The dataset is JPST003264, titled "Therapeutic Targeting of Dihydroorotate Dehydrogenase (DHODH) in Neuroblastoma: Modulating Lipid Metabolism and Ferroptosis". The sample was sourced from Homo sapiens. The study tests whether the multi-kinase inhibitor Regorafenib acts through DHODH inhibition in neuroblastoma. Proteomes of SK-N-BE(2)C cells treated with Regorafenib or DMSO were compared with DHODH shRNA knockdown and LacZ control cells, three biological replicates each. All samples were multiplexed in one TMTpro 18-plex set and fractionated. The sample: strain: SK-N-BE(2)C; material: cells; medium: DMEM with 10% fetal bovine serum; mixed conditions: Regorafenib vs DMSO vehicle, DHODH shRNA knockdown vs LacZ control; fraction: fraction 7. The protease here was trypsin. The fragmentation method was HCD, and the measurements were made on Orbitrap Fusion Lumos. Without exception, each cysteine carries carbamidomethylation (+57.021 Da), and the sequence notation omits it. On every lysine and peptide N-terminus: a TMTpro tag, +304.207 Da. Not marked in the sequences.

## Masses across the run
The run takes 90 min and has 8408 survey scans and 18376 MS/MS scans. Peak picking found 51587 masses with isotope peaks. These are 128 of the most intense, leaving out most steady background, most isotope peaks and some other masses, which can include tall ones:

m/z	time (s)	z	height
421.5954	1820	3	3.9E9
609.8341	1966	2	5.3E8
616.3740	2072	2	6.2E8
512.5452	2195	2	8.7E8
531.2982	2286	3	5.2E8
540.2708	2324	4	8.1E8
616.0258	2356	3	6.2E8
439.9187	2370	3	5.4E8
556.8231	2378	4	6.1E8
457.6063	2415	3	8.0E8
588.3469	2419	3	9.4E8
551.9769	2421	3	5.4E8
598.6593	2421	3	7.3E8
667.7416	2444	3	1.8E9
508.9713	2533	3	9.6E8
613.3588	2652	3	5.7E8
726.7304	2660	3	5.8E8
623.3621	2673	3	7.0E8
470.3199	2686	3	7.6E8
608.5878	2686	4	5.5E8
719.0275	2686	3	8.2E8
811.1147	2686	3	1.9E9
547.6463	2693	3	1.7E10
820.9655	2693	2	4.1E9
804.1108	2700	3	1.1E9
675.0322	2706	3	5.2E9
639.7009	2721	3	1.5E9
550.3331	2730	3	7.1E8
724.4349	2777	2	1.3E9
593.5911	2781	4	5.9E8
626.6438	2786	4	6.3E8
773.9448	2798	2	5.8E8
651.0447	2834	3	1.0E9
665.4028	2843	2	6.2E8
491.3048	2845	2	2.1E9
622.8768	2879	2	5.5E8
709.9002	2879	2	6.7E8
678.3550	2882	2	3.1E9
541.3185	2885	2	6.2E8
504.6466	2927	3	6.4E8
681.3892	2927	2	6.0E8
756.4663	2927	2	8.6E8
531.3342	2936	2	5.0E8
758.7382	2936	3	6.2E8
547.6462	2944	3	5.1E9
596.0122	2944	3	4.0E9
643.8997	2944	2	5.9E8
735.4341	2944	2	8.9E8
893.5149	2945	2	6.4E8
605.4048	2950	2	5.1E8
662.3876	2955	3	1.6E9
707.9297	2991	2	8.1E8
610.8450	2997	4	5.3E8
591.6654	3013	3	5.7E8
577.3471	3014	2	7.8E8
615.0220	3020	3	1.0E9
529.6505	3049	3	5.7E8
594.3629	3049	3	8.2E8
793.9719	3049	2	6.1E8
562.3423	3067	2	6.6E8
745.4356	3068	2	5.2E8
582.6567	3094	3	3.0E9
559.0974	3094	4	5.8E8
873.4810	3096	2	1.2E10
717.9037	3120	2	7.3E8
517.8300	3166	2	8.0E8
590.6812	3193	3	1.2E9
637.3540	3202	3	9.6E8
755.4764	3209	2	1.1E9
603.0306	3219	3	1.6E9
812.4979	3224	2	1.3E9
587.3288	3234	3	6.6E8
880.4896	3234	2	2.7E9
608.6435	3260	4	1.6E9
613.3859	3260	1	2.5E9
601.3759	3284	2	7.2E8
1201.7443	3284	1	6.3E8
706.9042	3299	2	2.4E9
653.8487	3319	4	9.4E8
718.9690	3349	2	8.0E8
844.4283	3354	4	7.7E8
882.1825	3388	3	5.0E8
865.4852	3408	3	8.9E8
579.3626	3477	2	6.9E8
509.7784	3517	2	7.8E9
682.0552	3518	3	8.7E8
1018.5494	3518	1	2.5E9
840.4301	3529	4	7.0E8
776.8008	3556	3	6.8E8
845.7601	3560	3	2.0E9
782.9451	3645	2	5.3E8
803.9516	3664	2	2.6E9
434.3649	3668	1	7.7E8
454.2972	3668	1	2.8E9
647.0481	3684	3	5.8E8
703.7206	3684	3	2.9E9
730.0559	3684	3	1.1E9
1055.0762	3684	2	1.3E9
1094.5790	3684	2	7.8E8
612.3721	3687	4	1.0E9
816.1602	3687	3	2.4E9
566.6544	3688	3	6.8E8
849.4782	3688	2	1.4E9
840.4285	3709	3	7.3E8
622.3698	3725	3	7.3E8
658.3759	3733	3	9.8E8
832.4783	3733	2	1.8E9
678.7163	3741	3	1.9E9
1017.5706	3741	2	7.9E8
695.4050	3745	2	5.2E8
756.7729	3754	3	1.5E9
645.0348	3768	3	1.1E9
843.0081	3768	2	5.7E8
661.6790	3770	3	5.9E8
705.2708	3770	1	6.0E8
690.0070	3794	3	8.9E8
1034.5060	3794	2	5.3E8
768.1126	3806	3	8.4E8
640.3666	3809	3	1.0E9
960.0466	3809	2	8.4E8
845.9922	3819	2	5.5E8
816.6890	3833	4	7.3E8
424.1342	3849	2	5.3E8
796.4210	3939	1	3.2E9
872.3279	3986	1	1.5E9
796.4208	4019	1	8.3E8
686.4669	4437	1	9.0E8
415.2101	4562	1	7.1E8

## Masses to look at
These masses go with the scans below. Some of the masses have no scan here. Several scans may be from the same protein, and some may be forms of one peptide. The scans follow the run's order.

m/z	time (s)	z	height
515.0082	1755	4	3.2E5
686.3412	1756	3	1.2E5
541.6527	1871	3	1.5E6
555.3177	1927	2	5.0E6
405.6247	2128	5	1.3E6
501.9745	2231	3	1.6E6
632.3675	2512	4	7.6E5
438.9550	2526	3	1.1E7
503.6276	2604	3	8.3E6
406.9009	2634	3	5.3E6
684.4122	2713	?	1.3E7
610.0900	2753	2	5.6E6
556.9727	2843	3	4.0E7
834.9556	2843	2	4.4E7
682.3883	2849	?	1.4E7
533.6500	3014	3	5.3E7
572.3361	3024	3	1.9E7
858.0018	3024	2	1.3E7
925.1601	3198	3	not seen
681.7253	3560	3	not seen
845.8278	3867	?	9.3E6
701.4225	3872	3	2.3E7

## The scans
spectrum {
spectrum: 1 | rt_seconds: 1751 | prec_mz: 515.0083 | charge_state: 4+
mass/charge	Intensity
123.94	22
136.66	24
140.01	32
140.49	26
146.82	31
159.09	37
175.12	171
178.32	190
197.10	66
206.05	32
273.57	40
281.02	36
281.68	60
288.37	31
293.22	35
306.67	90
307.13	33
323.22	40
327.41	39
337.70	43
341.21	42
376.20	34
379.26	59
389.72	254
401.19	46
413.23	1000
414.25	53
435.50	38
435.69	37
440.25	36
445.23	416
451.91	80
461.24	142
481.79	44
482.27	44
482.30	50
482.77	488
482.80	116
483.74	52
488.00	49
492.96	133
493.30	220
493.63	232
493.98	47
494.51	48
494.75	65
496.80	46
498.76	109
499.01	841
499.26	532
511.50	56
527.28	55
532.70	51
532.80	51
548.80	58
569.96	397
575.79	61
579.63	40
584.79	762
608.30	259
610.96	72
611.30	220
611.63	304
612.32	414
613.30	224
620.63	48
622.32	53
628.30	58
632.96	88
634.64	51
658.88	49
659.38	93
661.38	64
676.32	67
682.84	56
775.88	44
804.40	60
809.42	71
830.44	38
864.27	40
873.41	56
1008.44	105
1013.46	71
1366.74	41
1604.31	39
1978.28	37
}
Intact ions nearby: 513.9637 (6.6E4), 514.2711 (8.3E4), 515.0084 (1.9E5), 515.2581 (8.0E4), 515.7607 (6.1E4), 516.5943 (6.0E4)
Candidate: TRTDSTSDGRPAWM(+15.99)R, 95%
Explained peaks:
  159.09 imm(W)
  175.12 y1
  281.68 b2(2+)
  389.72 b4(2+)
  413.23 y7-CH4SO(2+)
  445.23 y7(2+)
  461.24 b10(3+)
  499.01 precursor-CH4SO(4+)
  499.26 precursor-CH4SO(4+) iso1
  527.28 b7(2+)
  575.79 b8-H2O(2+)
  584.79 b8(2+)
  612.32 y5-CH4SO
  613.30 b9(2+)
  628.30 b14(3+)
  676.32 y5
  682.84 b10-NH3(2+)

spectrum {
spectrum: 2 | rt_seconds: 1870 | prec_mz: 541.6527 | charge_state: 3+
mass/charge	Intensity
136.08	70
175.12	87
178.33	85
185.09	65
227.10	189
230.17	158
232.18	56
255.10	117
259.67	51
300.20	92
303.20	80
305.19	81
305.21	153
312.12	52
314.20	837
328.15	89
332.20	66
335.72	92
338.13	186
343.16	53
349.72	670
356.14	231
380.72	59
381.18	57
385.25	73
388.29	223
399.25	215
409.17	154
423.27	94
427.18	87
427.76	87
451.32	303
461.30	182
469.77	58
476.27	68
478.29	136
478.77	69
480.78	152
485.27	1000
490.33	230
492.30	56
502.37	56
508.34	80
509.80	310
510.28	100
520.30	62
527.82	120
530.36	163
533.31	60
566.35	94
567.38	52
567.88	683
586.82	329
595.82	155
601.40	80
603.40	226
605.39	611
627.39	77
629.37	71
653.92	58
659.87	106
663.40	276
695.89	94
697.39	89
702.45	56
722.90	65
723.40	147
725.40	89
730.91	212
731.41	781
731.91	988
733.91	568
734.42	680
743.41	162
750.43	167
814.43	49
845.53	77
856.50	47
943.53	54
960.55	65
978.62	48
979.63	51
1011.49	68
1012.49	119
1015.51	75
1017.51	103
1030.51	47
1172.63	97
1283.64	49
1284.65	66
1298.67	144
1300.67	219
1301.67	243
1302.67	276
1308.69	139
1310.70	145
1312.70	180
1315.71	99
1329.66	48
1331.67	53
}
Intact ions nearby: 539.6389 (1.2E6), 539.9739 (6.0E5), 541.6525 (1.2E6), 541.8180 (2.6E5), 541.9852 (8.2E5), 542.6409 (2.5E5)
Candidate: GRQNISPDK, 90%
Explained peaks:
  259.67 b2(2+)
  305.21 whole tag
  332.20 y3(2+)
  380.72 b4(2+)
  451.32 y1
  480.78 b6(2+)
  520.30 b7-H2O(2+)
  566.35 y2
  586.82 b8(2+)
  629.37 b3-NH3
  663.40 y3
  743.41 b4-NH3
  750.43 y4
  856.50 b5-NH3
  943.53 b6-NH3
  960.55 b6
  1172.63 b8

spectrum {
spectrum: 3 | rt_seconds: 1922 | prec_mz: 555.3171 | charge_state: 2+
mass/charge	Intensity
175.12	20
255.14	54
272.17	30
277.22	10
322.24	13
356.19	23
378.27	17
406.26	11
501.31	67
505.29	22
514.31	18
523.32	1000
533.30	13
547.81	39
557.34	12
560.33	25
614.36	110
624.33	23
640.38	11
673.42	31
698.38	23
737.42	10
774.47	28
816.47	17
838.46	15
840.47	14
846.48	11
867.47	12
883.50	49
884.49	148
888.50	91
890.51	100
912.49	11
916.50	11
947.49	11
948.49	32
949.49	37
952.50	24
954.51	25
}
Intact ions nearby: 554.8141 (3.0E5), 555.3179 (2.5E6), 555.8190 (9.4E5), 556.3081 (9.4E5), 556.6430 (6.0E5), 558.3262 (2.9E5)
Candidate: TM(+15.99)AITPR, 90%
Explained peaks:
  175.12 y1
  255.14 y2-NH3
  272.17 y2
  356.19 y3-NH3
  378.27 a1
  406.26 b1
  523.32 precursor-CH4SO(2+)
  557.34 y5
  560.33 b3-CH4SO
  624.33 b3
  640.38 y6-CH4SO
  673.42 b4-CH4SO
  737.42 b4
  774.47 b5-CH4SO
  838.46 b5

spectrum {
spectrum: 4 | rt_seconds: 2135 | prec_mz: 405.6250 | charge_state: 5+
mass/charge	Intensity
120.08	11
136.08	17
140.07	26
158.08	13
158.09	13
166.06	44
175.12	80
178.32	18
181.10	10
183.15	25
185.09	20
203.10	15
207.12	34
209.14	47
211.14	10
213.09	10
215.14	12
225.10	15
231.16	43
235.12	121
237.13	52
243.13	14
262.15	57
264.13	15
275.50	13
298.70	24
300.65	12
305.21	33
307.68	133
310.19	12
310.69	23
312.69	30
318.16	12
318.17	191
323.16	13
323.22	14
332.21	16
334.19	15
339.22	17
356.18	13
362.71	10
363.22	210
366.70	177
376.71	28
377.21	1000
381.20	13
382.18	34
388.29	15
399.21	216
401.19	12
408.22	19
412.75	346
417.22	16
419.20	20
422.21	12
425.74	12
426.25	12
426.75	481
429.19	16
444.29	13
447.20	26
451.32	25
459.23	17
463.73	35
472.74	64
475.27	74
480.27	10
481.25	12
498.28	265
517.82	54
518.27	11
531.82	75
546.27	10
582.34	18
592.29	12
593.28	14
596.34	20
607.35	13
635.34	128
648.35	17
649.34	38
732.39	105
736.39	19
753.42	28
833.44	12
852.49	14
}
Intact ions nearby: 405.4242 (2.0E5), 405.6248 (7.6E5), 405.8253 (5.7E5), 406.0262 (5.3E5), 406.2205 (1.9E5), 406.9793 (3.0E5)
Candidate: RYEVPLETPHVHSR, 99%
Explained peaks:
  136.08 imm(Y)
  158.09 y1-NH3
  175.12 y1
  183.15 PL-CO internal
  207.12 PH-CO internal
  209.14 HV-CO internal
  211.14 PL internal
  215.14 LE-CO internal
  225.10 HS internal
  231.16 b1(2+)
  235.12 PH internal
  237.13 HV internal
  243.13 LE internal
  262.15 y2
  305.21 whole tag
  312.69 b2(2+)
  318.17 y5(2+)
  334.19 PHV internal
  366.70 y6(2+)
  377.21 b3(2+)
  381.20 y3-H2O
  382.18 y3-NH3
  399.21 y3
  408.22 y7-H2O(2+)
  417.22 y7(2+)
  426.75 b4(2+)
  472.74 y8-H2O(2+)
  475.27 b5(2+)
  480.27 y4-H2O
  481.25 y4-NH3
  498.28 y4
  531.82 b6(2+)
  596.34 b7(2+)
  607.35 b2-NH3
  635.34 y5
  732.39 y6
  736.39 b3-NH3
  753.42 b3
  833.44 y7
  852.49 b4

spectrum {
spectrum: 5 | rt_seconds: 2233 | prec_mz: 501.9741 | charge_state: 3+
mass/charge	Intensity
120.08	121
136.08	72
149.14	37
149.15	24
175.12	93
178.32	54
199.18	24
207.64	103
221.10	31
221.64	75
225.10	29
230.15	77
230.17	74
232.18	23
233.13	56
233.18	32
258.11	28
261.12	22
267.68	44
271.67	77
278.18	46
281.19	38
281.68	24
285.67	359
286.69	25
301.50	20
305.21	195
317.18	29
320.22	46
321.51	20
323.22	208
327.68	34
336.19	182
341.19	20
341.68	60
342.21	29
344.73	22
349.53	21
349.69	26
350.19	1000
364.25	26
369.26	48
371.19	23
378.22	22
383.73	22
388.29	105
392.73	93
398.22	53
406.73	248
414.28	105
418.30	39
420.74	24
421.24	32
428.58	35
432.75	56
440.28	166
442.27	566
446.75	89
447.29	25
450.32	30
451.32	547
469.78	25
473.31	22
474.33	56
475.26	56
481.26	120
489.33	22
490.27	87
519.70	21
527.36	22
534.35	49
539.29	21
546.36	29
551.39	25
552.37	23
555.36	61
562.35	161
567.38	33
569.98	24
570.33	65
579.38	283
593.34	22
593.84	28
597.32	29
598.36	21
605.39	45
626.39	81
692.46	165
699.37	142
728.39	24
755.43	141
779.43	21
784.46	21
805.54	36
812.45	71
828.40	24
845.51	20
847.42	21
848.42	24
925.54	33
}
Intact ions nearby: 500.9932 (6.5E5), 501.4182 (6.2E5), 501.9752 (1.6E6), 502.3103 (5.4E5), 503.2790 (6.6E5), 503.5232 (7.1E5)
Candidate: HQELLQK, 99%
Explained peaks:
  221.64 b1(2+)
  258.11 QE internal
  281.68 y2-NH3(2+)
  285.67 b2(2+)
  305.21 whole tag
  341.19 b3-H2O(2+)
  341.68 b3-NH3(2+)
  350.19 b3(2+)
  371.19 QEL internal
  398.22 b4-NH3(2+)
  406.73 b4(2+)
  414.28 a1
  442.27 b1
  451.32 y1
  562.35 y2-NH3
  570.33 b2
  579.38 y2
  692.46 y3
  699.37 b3
  784.46 a4
  805.54 y4
  812.45 b4
  925.54 b5

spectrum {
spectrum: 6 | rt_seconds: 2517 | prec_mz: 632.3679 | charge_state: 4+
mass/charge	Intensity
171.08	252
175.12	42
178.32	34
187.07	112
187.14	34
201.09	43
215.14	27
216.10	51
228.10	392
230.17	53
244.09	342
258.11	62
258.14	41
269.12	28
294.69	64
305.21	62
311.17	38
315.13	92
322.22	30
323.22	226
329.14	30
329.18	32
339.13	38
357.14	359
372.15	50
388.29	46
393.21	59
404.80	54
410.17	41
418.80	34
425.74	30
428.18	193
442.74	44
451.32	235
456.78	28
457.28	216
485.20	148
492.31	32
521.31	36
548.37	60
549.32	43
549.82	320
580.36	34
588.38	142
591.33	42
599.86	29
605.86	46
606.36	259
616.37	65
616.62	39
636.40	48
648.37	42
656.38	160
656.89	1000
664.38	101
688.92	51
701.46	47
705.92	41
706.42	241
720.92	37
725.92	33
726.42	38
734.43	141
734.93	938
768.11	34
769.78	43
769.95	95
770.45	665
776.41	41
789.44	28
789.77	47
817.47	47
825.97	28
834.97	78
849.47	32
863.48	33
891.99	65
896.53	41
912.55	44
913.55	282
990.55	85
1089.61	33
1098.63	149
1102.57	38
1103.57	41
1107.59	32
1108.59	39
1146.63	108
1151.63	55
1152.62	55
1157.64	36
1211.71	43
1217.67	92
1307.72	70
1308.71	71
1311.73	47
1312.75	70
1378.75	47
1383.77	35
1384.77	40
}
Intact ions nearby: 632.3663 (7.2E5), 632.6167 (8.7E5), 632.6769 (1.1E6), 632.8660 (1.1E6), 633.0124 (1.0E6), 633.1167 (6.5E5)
Candidate: KVM(+15.99)SQEIQEQLHK, 90%
Explained peaks:
  294.69 y2(2+)
  305.21 whole tag
  418.80 b2(2+)
  451.32 y1
  492.31 b3(2+)
  588.38 y2
  599.86 b5(2+)
  616.37 precursor-CH4SO(4+)
  616.62 precursor-CH4SO(4+) iso1
  664.38 b6(2+)
  701.46 y3
  720.92 b7(2+)
  849.47 b9(2+)
  1311.73 y8-NH3

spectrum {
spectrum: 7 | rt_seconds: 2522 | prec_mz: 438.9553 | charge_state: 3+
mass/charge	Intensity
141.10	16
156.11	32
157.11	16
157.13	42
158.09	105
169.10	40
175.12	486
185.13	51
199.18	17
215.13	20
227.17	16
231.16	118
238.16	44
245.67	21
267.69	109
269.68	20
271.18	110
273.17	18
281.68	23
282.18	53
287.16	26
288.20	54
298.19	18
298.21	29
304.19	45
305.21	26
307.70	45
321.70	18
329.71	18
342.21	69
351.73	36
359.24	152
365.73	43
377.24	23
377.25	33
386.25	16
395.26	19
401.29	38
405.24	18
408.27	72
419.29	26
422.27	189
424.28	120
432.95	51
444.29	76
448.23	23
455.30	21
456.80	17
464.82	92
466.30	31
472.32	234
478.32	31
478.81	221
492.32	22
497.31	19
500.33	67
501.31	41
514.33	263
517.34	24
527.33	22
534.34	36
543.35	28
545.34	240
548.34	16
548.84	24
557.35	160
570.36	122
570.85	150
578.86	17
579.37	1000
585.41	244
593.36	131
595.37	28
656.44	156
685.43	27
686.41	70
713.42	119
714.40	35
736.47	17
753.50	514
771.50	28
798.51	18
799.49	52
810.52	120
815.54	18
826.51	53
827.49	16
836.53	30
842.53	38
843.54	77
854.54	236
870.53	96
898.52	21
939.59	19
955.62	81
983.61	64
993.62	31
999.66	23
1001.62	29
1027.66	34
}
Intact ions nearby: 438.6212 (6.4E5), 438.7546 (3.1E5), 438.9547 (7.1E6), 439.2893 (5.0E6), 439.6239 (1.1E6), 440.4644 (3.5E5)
Candidate: RTPALIALR, 99%
Explained peaks:
  141.10 PA-CO internal
  157.11 y1-H2O
  157.13 AL-CO internal
  158.09 y1-NH3
  169.10 PA internal
  175.12 y1
  185.13 AL internal
  199.18 LI-CO internal
  227.17 LI internal
  231.16 b1(2+)
  271.18 y2-NH3
  273.17 b2-NH3(2+)
  281.68 b2(2+)
  282.18 PAL internal
  288.20 y2
  298.21 ALI internal
  305.21 whole tag
  321.70 b3-NH3(2+)
  342.21 y3-NH3
  359.24 y3
  365.73 b4(2+)
  377.25 y7(2+)
  395.26 PALI internal
  422.27 b5(2+)
  432.95 precursor-H2O(3+)
  455.30 y4-NH3
  466.30 PALIA internal
  472.32 y4
  478.81 b6(2+)
  514.33 b7(2+)
  545.34 b2-NH3
  585.41 y5
  656.44 y6
  713.42 b4-NH3
  736.47 y7-NH3
  753.50 y7
  815.54 a5
  826.51 b5-NH3
  836.53 y8-H2O
  843.54 b5
  854.54 y8
  939.59 b6-NH3
  999.66 a7
  1027.66 b7

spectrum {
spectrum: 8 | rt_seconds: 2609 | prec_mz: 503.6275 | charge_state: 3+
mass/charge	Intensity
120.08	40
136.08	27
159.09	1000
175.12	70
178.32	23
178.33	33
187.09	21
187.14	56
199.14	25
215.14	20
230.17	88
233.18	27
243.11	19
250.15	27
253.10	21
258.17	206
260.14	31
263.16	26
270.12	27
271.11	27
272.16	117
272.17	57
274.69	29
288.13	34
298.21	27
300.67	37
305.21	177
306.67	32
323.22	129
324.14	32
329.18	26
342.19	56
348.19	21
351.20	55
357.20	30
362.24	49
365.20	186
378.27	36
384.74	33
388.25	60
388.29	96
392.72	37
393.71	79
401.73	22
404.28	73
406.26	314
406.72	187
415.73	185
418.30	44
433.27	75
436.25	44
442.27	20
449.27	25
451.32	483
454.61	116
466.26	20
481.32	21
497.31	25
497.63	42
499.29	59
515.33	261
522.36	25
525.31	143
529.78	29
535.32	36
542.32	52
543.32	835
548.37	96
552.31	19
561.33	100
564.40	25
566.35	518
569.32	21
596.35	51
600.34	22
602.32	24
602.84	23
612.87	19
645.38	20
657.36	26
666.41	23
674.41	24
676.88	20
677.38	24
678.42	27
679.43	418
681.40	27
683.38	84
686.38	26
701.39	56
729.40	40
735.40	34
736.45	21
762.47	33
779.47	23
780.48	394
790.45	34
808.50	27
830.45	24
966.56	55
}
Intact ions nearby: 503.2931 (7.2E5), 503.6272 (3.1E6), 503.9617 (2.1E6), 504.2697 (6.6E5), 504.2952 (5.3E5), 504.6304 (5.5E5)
Candidate: THWTLDK, 99%
Explained peaks:
  159.09 imm(W)
  187.14 TL-CO internal
  215.14 TL internal
  260.14 WT-CO internal
  263.16 b2-H2O(2+)
  270.12 WT-H2O internal
  272.16 b2(2+)
  288.13 WT internal
  305.21 whole tag
  324.14 HW internal
  365.20 b3(2+)
  378.27 a1
  406.26 b1
  406.72 b4-H2O(2+)
  415.73 b4(2+)
  451.32 y1
  497.63 precursor-H2O(3+)
  515.33 a2
  525.31 b2-H2O
  529.78 b6(2+)
  543.32 b2
  552.31 y6(2+)
  566.35 y2
  679.43 y3
  729.40 b3
  762.47 y4-H2O
  780.48 y4
  830.45 b4
  966.56 y5

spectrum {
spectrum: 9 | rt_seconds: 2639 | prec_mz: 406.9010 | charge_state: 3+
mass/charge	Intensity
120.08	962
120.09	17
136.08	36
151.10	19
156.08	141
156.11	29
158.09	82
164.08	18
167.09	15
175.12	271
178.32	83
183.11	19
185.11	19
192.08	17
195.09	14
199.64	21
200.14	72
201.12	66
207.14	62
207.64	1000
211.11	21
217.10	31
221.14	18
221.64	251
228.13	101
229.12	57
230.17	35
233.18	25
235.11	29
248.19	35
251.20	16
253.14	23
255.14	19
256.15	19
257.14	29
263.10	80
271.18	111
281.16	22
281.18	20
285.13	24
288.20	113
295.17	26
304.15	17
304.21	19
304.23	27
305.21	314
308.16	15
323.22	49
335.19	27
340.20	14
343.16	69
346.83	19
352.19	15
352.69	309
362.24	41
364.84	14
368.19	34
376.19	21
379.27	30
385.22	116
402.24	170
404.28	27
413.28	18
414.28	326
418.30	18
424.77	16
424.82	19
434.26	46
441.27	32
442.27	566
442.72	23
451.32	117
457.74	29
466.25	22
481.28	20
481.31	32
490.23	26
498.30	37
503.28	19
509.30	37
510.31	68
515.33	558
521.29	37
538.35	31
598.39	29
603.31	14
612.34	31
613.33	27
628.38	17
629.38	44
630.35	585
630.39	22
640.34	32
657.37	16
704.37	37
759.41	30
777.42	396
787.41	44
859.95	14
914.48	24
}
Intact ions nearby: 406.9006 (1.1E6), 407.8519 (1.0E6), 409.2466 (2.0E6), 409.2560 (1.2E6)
Candidate: HFDLNLR, 99%
Explained peaks:
  120.08 imm(F)
  158.09 y1-NH3
  175.12 y1
  200.14 LN-CO internal
  201.12 DL-CO internal
  221.64 b1(2+)
  228.13 LN internal
  229.12 DL internal
  235.11 FD-CO internal
  263.10 FD internal
  271.18 y2-NH3
  288.20 y2
  295.17 b2(2+)
  305.21 whole tag
  343.16 DLN internal
  352.69 b3(2+)
  376.19 FDL internal
  385.22 y3-NH3
  402.24 y3
  414.28 a1
  442.27 b1
  466.25 b5(2+)
  490.23 FDLN internal
  498.30 y4-NH3
  515.33 y4
  612.34 y5-H2O
  613.33 y5-NH3
  630.35 y5
  704.37 b3
  759.41 y6-H2O
  777.42 y6

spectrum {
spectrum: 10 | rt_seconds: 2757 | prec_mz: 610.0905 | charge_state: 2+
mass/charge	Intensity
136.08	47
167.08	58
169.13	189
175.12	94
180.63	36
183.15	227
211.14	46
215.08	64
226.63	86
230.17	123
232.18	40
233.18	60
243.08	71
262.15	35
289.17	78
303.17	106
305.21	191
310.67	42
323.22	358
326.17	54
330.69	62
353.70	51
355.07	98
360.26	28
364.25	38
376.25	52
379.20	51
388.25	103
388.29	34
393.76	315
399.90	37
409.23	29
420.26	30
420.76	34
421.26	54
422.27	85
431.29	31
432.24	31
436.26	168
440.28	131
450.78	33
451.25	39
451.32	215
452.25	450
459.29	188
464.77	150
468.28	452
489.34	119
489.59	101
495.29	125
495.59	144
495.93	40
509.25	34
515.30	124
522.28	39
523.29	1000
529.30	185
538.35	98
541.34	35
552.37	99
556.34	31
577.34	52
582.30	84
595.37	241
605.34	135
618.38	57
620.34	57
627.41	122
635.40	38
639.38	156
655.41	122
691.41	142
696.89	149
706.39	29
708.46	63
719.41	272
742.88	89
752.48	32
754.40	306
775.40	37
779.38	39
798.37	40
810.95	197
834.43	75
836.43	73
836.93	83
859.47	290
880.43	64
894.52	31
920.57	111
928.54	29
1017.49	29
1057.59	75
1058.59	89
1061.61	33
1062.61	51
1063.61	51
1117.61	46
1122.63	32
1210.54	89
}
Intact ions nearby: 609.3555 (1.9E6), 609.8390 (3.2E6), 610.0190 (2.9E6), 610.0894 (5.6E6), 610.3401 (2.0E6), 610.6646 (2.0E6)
Candidate: unidentified

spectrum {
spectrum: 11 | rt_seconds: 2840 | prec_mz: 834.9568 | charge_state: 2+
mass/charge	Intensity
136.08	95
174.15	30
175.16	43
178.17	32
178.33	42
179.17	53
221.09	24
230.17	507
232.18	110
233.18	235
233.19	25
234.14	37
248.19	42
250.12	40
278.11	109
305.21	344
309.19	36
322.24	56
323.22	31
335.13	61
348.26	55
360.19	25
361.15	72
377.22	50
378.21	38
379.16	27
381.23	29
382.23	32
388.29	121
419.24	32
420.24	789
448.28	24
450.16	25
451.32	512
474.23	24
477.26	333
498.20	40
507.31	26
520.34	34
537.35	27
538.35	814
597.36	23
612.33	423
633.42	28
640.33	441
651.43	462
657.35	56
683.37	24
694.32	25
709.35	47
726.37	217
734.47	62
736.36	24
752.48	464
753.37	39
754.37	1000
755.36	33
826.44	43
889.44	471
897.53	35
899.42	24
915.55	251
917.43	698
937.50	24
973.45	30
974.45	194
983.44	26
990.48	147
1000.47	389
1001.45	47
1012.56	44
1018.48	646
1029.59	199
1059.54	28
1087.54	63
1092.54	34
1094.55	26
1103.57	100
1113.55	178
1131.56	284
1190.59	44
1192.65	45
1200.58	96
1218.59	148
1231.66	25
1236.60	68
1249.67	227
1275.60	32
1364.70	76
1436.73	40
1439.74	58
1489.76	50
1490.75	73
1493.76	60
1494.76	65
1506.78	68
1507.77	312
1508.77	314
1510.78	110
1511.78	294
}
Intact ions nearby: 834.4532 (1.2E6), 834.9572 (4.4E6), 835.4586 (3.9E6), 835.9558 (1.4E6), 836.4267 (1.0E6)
Candidate: DGYNYTLSK, 99%
Explained peaks:
  136.08 imm(Y)
  221.09 GY internal
  250.12 YN-CO internal
  278.11 YN internal
  305.21 whole tag
  335.13 GYN internal
  361.15 NYT-H2O internal
  379.16 NYT internal
  420.24 b1
  451.32 y1
  477.26 b2
  498.20 GYNY internal
  520.34 y2-H2O
  538.35 y2
  612.33 a3
  633.42 y3-H2O
  640.33 b3
  651.43 y3
  726.37 a4
  734.47 y4-H2O
  736.36 b4-H2O
  752.48 y4
  754.37 b4
  826.44 precursor-NH3(2+)
  889.44 a5
  897.53 y5-H2O
  899.42 b5-H2O
  915.55 y5
  917.43 b5
  990.48 a6
  1000.47 b6-H2O
  1001.45 b6-NH3
  1012.56 y6-NH3
  1018.48 b6
  1029.59 y6
  1103.57 a7
  1113.55 b7-H2O
  1131.56 b7
  1190.59 a8
  1192.65 y7
  1200.58 b8-H2O
  1218.59 b8
  1231.66 y8-H2O
  1249.67 y8

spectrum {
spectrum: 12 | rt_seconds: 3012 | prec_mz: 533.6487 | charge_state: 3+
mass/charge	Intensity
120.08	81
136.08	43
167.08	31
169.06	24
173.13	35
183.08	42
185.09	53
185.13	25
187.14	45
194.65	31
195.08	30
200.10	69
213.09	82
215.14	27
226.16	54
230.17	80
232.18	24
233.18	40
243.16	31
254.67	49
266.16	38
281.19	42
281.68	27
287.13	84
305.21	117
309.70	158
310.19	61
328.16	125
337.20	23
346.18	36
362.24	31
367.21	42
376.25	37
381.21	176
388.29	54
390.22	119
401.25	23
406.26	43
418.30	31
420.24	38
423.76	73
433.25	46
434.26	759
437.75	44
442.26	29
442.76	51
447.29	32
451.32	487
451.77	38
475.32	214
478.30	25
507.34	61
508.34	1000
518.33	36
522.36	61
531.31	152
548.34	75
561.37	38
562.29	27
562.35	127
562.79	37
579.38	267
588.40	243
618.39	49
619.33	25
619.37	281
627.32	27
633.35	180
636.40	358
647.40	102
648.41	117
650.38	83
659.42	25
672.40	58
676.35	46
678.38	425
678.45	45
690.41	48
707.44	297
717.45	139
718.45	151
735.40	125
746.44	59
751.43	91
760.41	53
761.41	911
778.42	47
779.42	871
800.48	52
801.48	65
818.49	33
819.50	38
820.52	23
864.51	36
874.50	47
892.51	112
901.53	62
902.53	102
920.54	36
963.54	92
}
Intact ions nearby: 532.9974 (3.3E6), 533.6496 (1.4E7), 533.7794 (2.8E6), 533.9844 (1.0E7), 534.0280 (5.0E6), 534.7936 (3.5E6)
Candidate: EPFTIAQGK, 99%
Explained peaks:
  120.08 imm(F)
  185.13 IA internal
  187.14 TI-CO internal
  200.10 AQ internal
  215.14 TI internal
  226.16 y1(2+)
  254.67 y2(2+)
  305.21 whole tag
  310.19 y3-NH3(2+)
  328.16 PFT-H2O internal
  346.18 PFT internal
  406.26 a1
  434.26 b1
  451.32 y1
  508.34 y2
  531.31 b2
  618.39 y3-H2O
  619.37 y3-NH3
  636.40 y3
  650.38 a3
  678.38 b3
  690.41 y4-NH3
  707.44 y4
  751.43 a4
  761.41 b4-H2O
  779.42 b4
  820.52 y5
  864.51 a5
  874.50 b5-H2O
  892.51 b5
  963.54 b6

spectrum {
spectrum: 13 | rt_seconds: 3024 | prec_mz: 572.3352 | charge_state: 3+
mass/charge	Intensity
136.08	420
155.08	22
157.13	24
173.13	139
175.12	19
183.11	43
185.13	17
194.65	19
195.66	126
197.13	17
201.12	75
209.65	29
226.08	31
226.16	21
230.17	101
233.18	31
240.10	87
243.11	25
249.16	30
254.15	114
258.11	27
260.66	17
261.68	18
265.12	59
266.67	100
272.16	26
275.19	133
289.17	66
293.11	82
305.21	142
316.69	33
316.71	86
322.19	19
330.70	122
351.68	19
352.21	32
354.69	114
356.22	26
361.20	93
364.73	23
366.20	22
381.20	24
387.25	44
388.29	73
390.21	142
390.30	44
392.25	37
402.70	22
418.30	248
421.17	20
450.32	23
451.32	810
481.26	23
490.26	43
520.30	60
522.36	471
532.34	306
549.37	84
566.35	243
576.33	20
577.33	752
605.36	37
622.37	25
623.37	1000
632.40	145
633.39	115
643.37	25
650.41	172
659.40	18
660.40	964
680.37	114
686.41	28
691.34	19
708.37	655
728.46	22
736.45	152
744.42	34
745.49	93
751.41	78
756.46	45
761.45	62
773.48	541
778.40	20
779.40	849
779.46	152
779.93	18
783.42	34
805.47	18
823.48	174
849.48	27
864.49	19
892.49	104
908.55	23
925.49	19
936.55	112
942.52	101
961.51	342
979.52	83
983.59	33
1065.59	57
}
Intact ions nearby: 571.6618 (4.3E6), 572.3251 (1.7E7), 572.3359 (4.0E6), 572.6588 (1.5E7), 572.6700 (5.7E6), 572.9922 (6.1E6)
Candidate: INQLYEQAK, 99%
Explained peaks:
  136.08 imm(Y)
  226.16 y1(2+)
  261.68 y2(2+)
  305.21 whole tag
  390.30 a1
  418.30 b1
  421.17 YEQ internal
  451.32 y1
  522.36 y2
  532.34 b2
  632.40 a3
  633.39 y3-NH3
  643.37 b3-NH3
  650.41 y3
  660.40 b3
  745.49 a4
  756.46 b4-NH3
  761.45 y4-H2O
  773.48 b4
  779.46 y4
  908.55 a5
  925.49 y5-NH3
  936.55 b5
  942.52 y5
  1065.59 b6
Probably co-isolated: SQGMALSLGDK/3 at m/z 572.33, with b2 520.30, y2 566.35, b3 577.33, y3 623.37, b4 708.37, y4 736.45, b5 779.40, y5 823.48, b6 892.49, b7 979.52

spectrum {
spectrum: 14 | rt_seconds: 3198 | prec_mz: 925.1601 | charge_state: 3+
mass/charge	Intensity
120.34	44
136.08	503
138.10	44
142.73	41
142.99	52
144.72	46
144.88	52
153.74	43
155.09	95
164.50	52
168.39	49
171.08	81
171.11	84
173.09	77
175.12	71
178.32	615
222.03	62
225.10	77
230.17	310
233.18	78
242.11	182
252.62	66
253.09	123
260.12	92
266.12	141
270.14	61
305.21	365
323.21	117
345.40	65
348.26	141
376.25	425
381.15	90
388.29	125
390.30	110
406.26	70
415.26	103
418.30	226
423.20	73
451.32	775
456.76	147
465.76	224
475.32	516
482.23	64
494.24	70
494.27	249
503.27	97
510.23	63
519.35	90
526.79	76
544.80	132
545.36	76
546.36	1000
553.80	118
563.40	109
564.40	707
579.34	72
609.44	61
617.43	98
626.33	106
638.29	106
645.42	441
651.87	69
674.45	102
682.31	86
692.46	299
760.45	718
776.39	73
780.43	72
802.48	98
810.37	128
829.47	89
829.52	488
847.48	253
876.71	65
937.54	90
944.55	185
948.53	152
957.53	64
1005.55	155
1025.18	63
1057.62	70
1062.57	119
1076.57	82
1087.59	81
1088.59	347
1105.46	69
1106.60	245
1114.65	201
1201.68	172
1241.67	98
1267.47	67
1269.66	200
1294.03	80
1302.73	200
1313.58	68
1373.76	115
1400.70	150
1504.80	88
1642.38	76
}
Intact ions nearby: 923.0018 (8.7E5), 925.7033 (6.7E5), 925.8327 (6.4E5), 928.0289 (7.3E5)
Candidate: AVAVDSTGTYMATSGLDHQLK, 99%
Explained peaks:
  136.08 imm(Y)
  171.11 VA internal
  173.09 AT internal
  225.10 DH-CO internal
  242.11 TGT-H2O internal
  253.09 DH internal
  260.12 TGT internal
  266.12 HQ internal
  305.21 whole tag
  348.26 a1
  376.25 b1
  381.15 DHQ internal
  415.26 y4(2+)
  423.20 GLDH internal
  451.32 y1
  475.32 b2
  494.24 LDHQ internal
  546.36 b3
  564.40 y2
  617.43 a4
  645.42 b4
  651.87 y9(2+)
  674.45 y3-H2O
  692.46 y3
  760.45 b5
  829.47 b6-H2O
  829.52 y4
  847.48 b6
  944.55 y5
  948.53 b7
  1005.55 b8
  1057.62 y6
  1088.59 b9-H2O
  1106.60 b9
  1114.65 y7
  1201.68 y8
  1241.67 a10
  1269.66 b10
  1302.73 y9
  1373.76 y10
  1400.70 b11
  1504.80 y11

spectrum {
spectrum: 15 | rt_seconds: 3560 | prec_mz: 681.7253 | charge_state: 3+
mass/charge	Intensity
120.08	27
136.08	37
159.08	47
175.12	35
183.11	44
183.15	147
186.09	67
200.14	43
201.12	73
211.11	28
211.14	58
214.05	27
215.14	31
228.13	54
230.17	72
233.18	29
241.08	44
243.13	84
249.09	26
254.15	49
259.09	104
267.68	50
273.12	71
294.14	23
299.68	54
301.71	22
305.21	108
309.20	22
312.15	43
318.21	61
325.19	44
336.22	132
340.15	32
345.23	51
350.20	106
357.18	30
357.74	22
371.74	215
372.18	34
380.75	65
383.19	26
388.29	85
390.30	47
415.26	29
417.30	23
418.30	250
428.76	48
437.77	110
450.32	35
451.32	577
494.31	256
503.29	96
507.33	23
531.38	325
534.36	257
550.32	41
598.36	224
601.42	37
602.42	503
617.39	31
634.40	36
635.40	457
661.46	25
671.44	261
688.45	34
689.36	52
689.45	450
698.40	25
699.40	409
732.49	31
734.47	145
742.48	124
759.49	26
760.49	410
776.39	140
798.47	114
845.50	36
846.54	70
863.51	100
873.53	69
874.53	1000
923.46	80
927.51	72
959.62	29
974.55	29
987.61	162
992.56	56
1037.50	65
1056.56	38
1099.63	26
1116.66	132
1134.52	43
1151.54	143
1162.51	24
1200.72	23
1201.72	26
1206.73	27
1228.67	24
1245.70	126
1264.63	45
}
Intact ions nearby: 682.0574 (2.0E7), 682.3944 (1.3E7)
Candidate: LLASANLEEVTM(+15.99)K, 99%
Explained peaks:
  159.08 AS internal
  183.11 VT-H2O internal
  186.09 AN internal
  200.14 NL-CO internal
  201.12 VT internal
  215.14 LE-CO internal
  228.13 NL internal
  241.08 EE-H2O internal
  243.13 LE internal
  249.09 TM(+15.99) internal
  259.09 EE internal
  267.68 y2-CH4SO(2+)
  273.12 SAN internal
  299.68 y2(2+)
  305.21 whole tag
  318.21 y3-CH4SO(2+)
  350.20 y3(2+)
  357.18 NLE internal
  372.18 LEE internal
  390.30 a1
  418.30 b1
  451.32 y1
  531.38 b2
  534.36 y2-CH4SO
  598.36 y2
  602.42 b3
  635.40 y3-CH4SO
  661.46 a4
  671.44 b4-H2O
  689.45 b4
  699.40 y3
  732.49 a5
  734.47 y4-CH4SO
  742.48 b5-H2O
  760.49 b5
  798.47 y4
  846.54 a6
  863.51 y5-CH4SO
  874.53 b6
  927.51 y5
  959.62 a7
  987.61 b7
  992.56 y6-CH4SO
  1056.56 y6
  1099.63 b8-NH3
  1116.66 b8
  1228.67 b9-NH3
  1245.70 b9

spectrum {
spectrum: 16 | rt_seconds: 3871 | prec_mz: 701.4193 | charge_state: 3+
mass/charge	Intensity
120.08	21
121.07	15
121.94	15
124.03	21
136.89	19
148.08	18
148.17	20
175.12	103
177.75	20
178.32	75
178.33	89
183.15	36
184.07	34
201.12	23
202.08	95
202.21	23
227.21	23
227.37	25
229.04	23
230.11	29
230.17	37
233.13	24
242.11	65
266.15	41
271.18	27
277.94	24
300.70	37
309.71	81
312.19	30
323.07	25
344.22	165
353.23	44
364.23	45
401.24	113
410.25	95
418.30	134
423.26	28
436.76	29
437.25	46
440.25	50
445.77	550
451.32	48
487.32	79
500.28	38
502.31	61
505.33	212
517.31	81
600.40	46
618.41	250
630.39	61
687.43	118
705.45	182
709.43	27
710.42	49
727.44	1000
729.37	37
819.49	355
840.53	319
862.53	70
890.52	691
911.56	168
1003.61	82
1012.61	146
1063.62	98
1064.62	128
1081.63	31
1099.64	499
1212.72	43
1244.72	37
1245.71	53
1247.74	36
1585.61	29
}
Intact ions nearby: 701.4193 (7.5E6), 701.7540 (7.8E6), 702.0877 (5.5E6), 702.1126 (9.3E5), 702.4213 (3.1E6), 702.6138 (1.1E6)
Candidate: LSLSNAISTALPLTQLR, 99%
Explained peaks:
  175.12 y1
  184.07 SN-H2O internal
  201.12 SL internal
  202.08 SN internal
  230.11 TQ internal
  271.18 y2-NH3
  312.19 PLT internal
  364.23 y6(2+)
  418.30 b1
  440.25 PLTQ internal
  487.32 b2-H2O
  500.28 y4-NH3
  505.33 b2
  517.31 y4
  600.40 b3-H2O
  618.41 b3
  630.39 y5
  687.43 b4-H2O
  705.45 b4
  709.43 y6-H2O
  710.42 y6-NH3
  727.44 y6
  819.49 b5
  840.53 y7
  862.53 a6
  890.52 b6
  911.56 y8
  1003.61 b7
  1012.61 y9
  1081.63 y10-H2O
  1099.64 y10
  1212.72 y11
  1244.72 b10-H2O
  1245.71 b10-H2O iso1

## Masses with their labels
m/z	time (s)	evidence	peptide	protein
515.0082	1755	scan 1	TRTDSTSDGRPAWM(+15.99)R	DYNC1H1
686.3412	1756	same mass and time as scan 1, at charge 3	TRTDSTSDGRPAWM(+15.99)R	DYNC1H1
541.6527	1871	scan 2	GRQNISPDK	DYNC1H1
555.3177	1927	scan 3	TM(+15.99)AITPR	DYNC1H1
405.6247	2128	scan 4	RYEVPLETPHVHSR	GAA
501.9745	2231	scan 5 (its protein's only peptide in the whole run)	HQELLQK	INCENP (rests on one peptide)
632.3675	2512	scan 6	KVM(+15.99)SQEIQEQLHK	DYNC1H1
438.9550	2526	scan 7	RTPALIALR	AKR1C1 (or a close relative)
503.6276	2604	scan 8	THWTLDK	FERMT2 (or a close relative)
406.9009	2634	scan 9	HFDLNLR	WDR46
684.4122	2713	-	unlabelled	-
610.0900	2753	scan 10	unlabelled	-
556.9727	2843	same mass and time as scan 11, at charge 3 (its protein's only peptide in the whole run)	DGYNYTLSK	S100A11 (rests on one peptide)
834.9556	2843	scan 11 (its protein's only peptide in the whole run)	DGYNYTLSK	S100A11 (rests on one peptide)
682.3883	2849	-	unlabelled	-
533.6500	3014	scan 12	EPFTIAQGK	DEK
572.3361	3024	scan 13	INQLYEQAK	FERMT2
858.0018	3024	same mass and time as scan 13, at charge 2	INQLYEQAK	FERMT2
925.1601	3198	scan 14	AVAVDSTGTYMATSGLDHQLK	WDR46
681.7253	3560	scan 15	LLASANLEEVTM(+15.99)K	DEK
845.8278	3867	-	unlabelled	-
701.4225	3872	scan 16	LSLSNAISTALPLTQLR	DYNC1H1

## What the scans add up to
- Scans 1, 2, 3, 6 and 16: 5 peptides of Cytoplasmic dynein 1 heavy chain 1 (DYNC1H1, Q14204). These scans cover residues 3168-3174, 3254-3266, 4229-4237, 4364-4378 and 4575-4591 of its 4646 residues.
- Scans 8 and 13: 2 peptides of Fermitin family homolog 2 (FERMT2, Q96AC1). These scans cover residues 75-81 and 291-299 of its 680 residues. 1 of the peptides could also come from a close relative.
- Scans 9 and 14: 2 peptides of WD repeat-containing protein 46 (WDR46, O15213). These scans cover residues 188-194 and 364-384 of its 610 residues.
- Scans 12 and 15: 2 peptides of Protein DEK (DEK, P35659). These scans cover residues 76-84 and 332-344 of its 375 residues.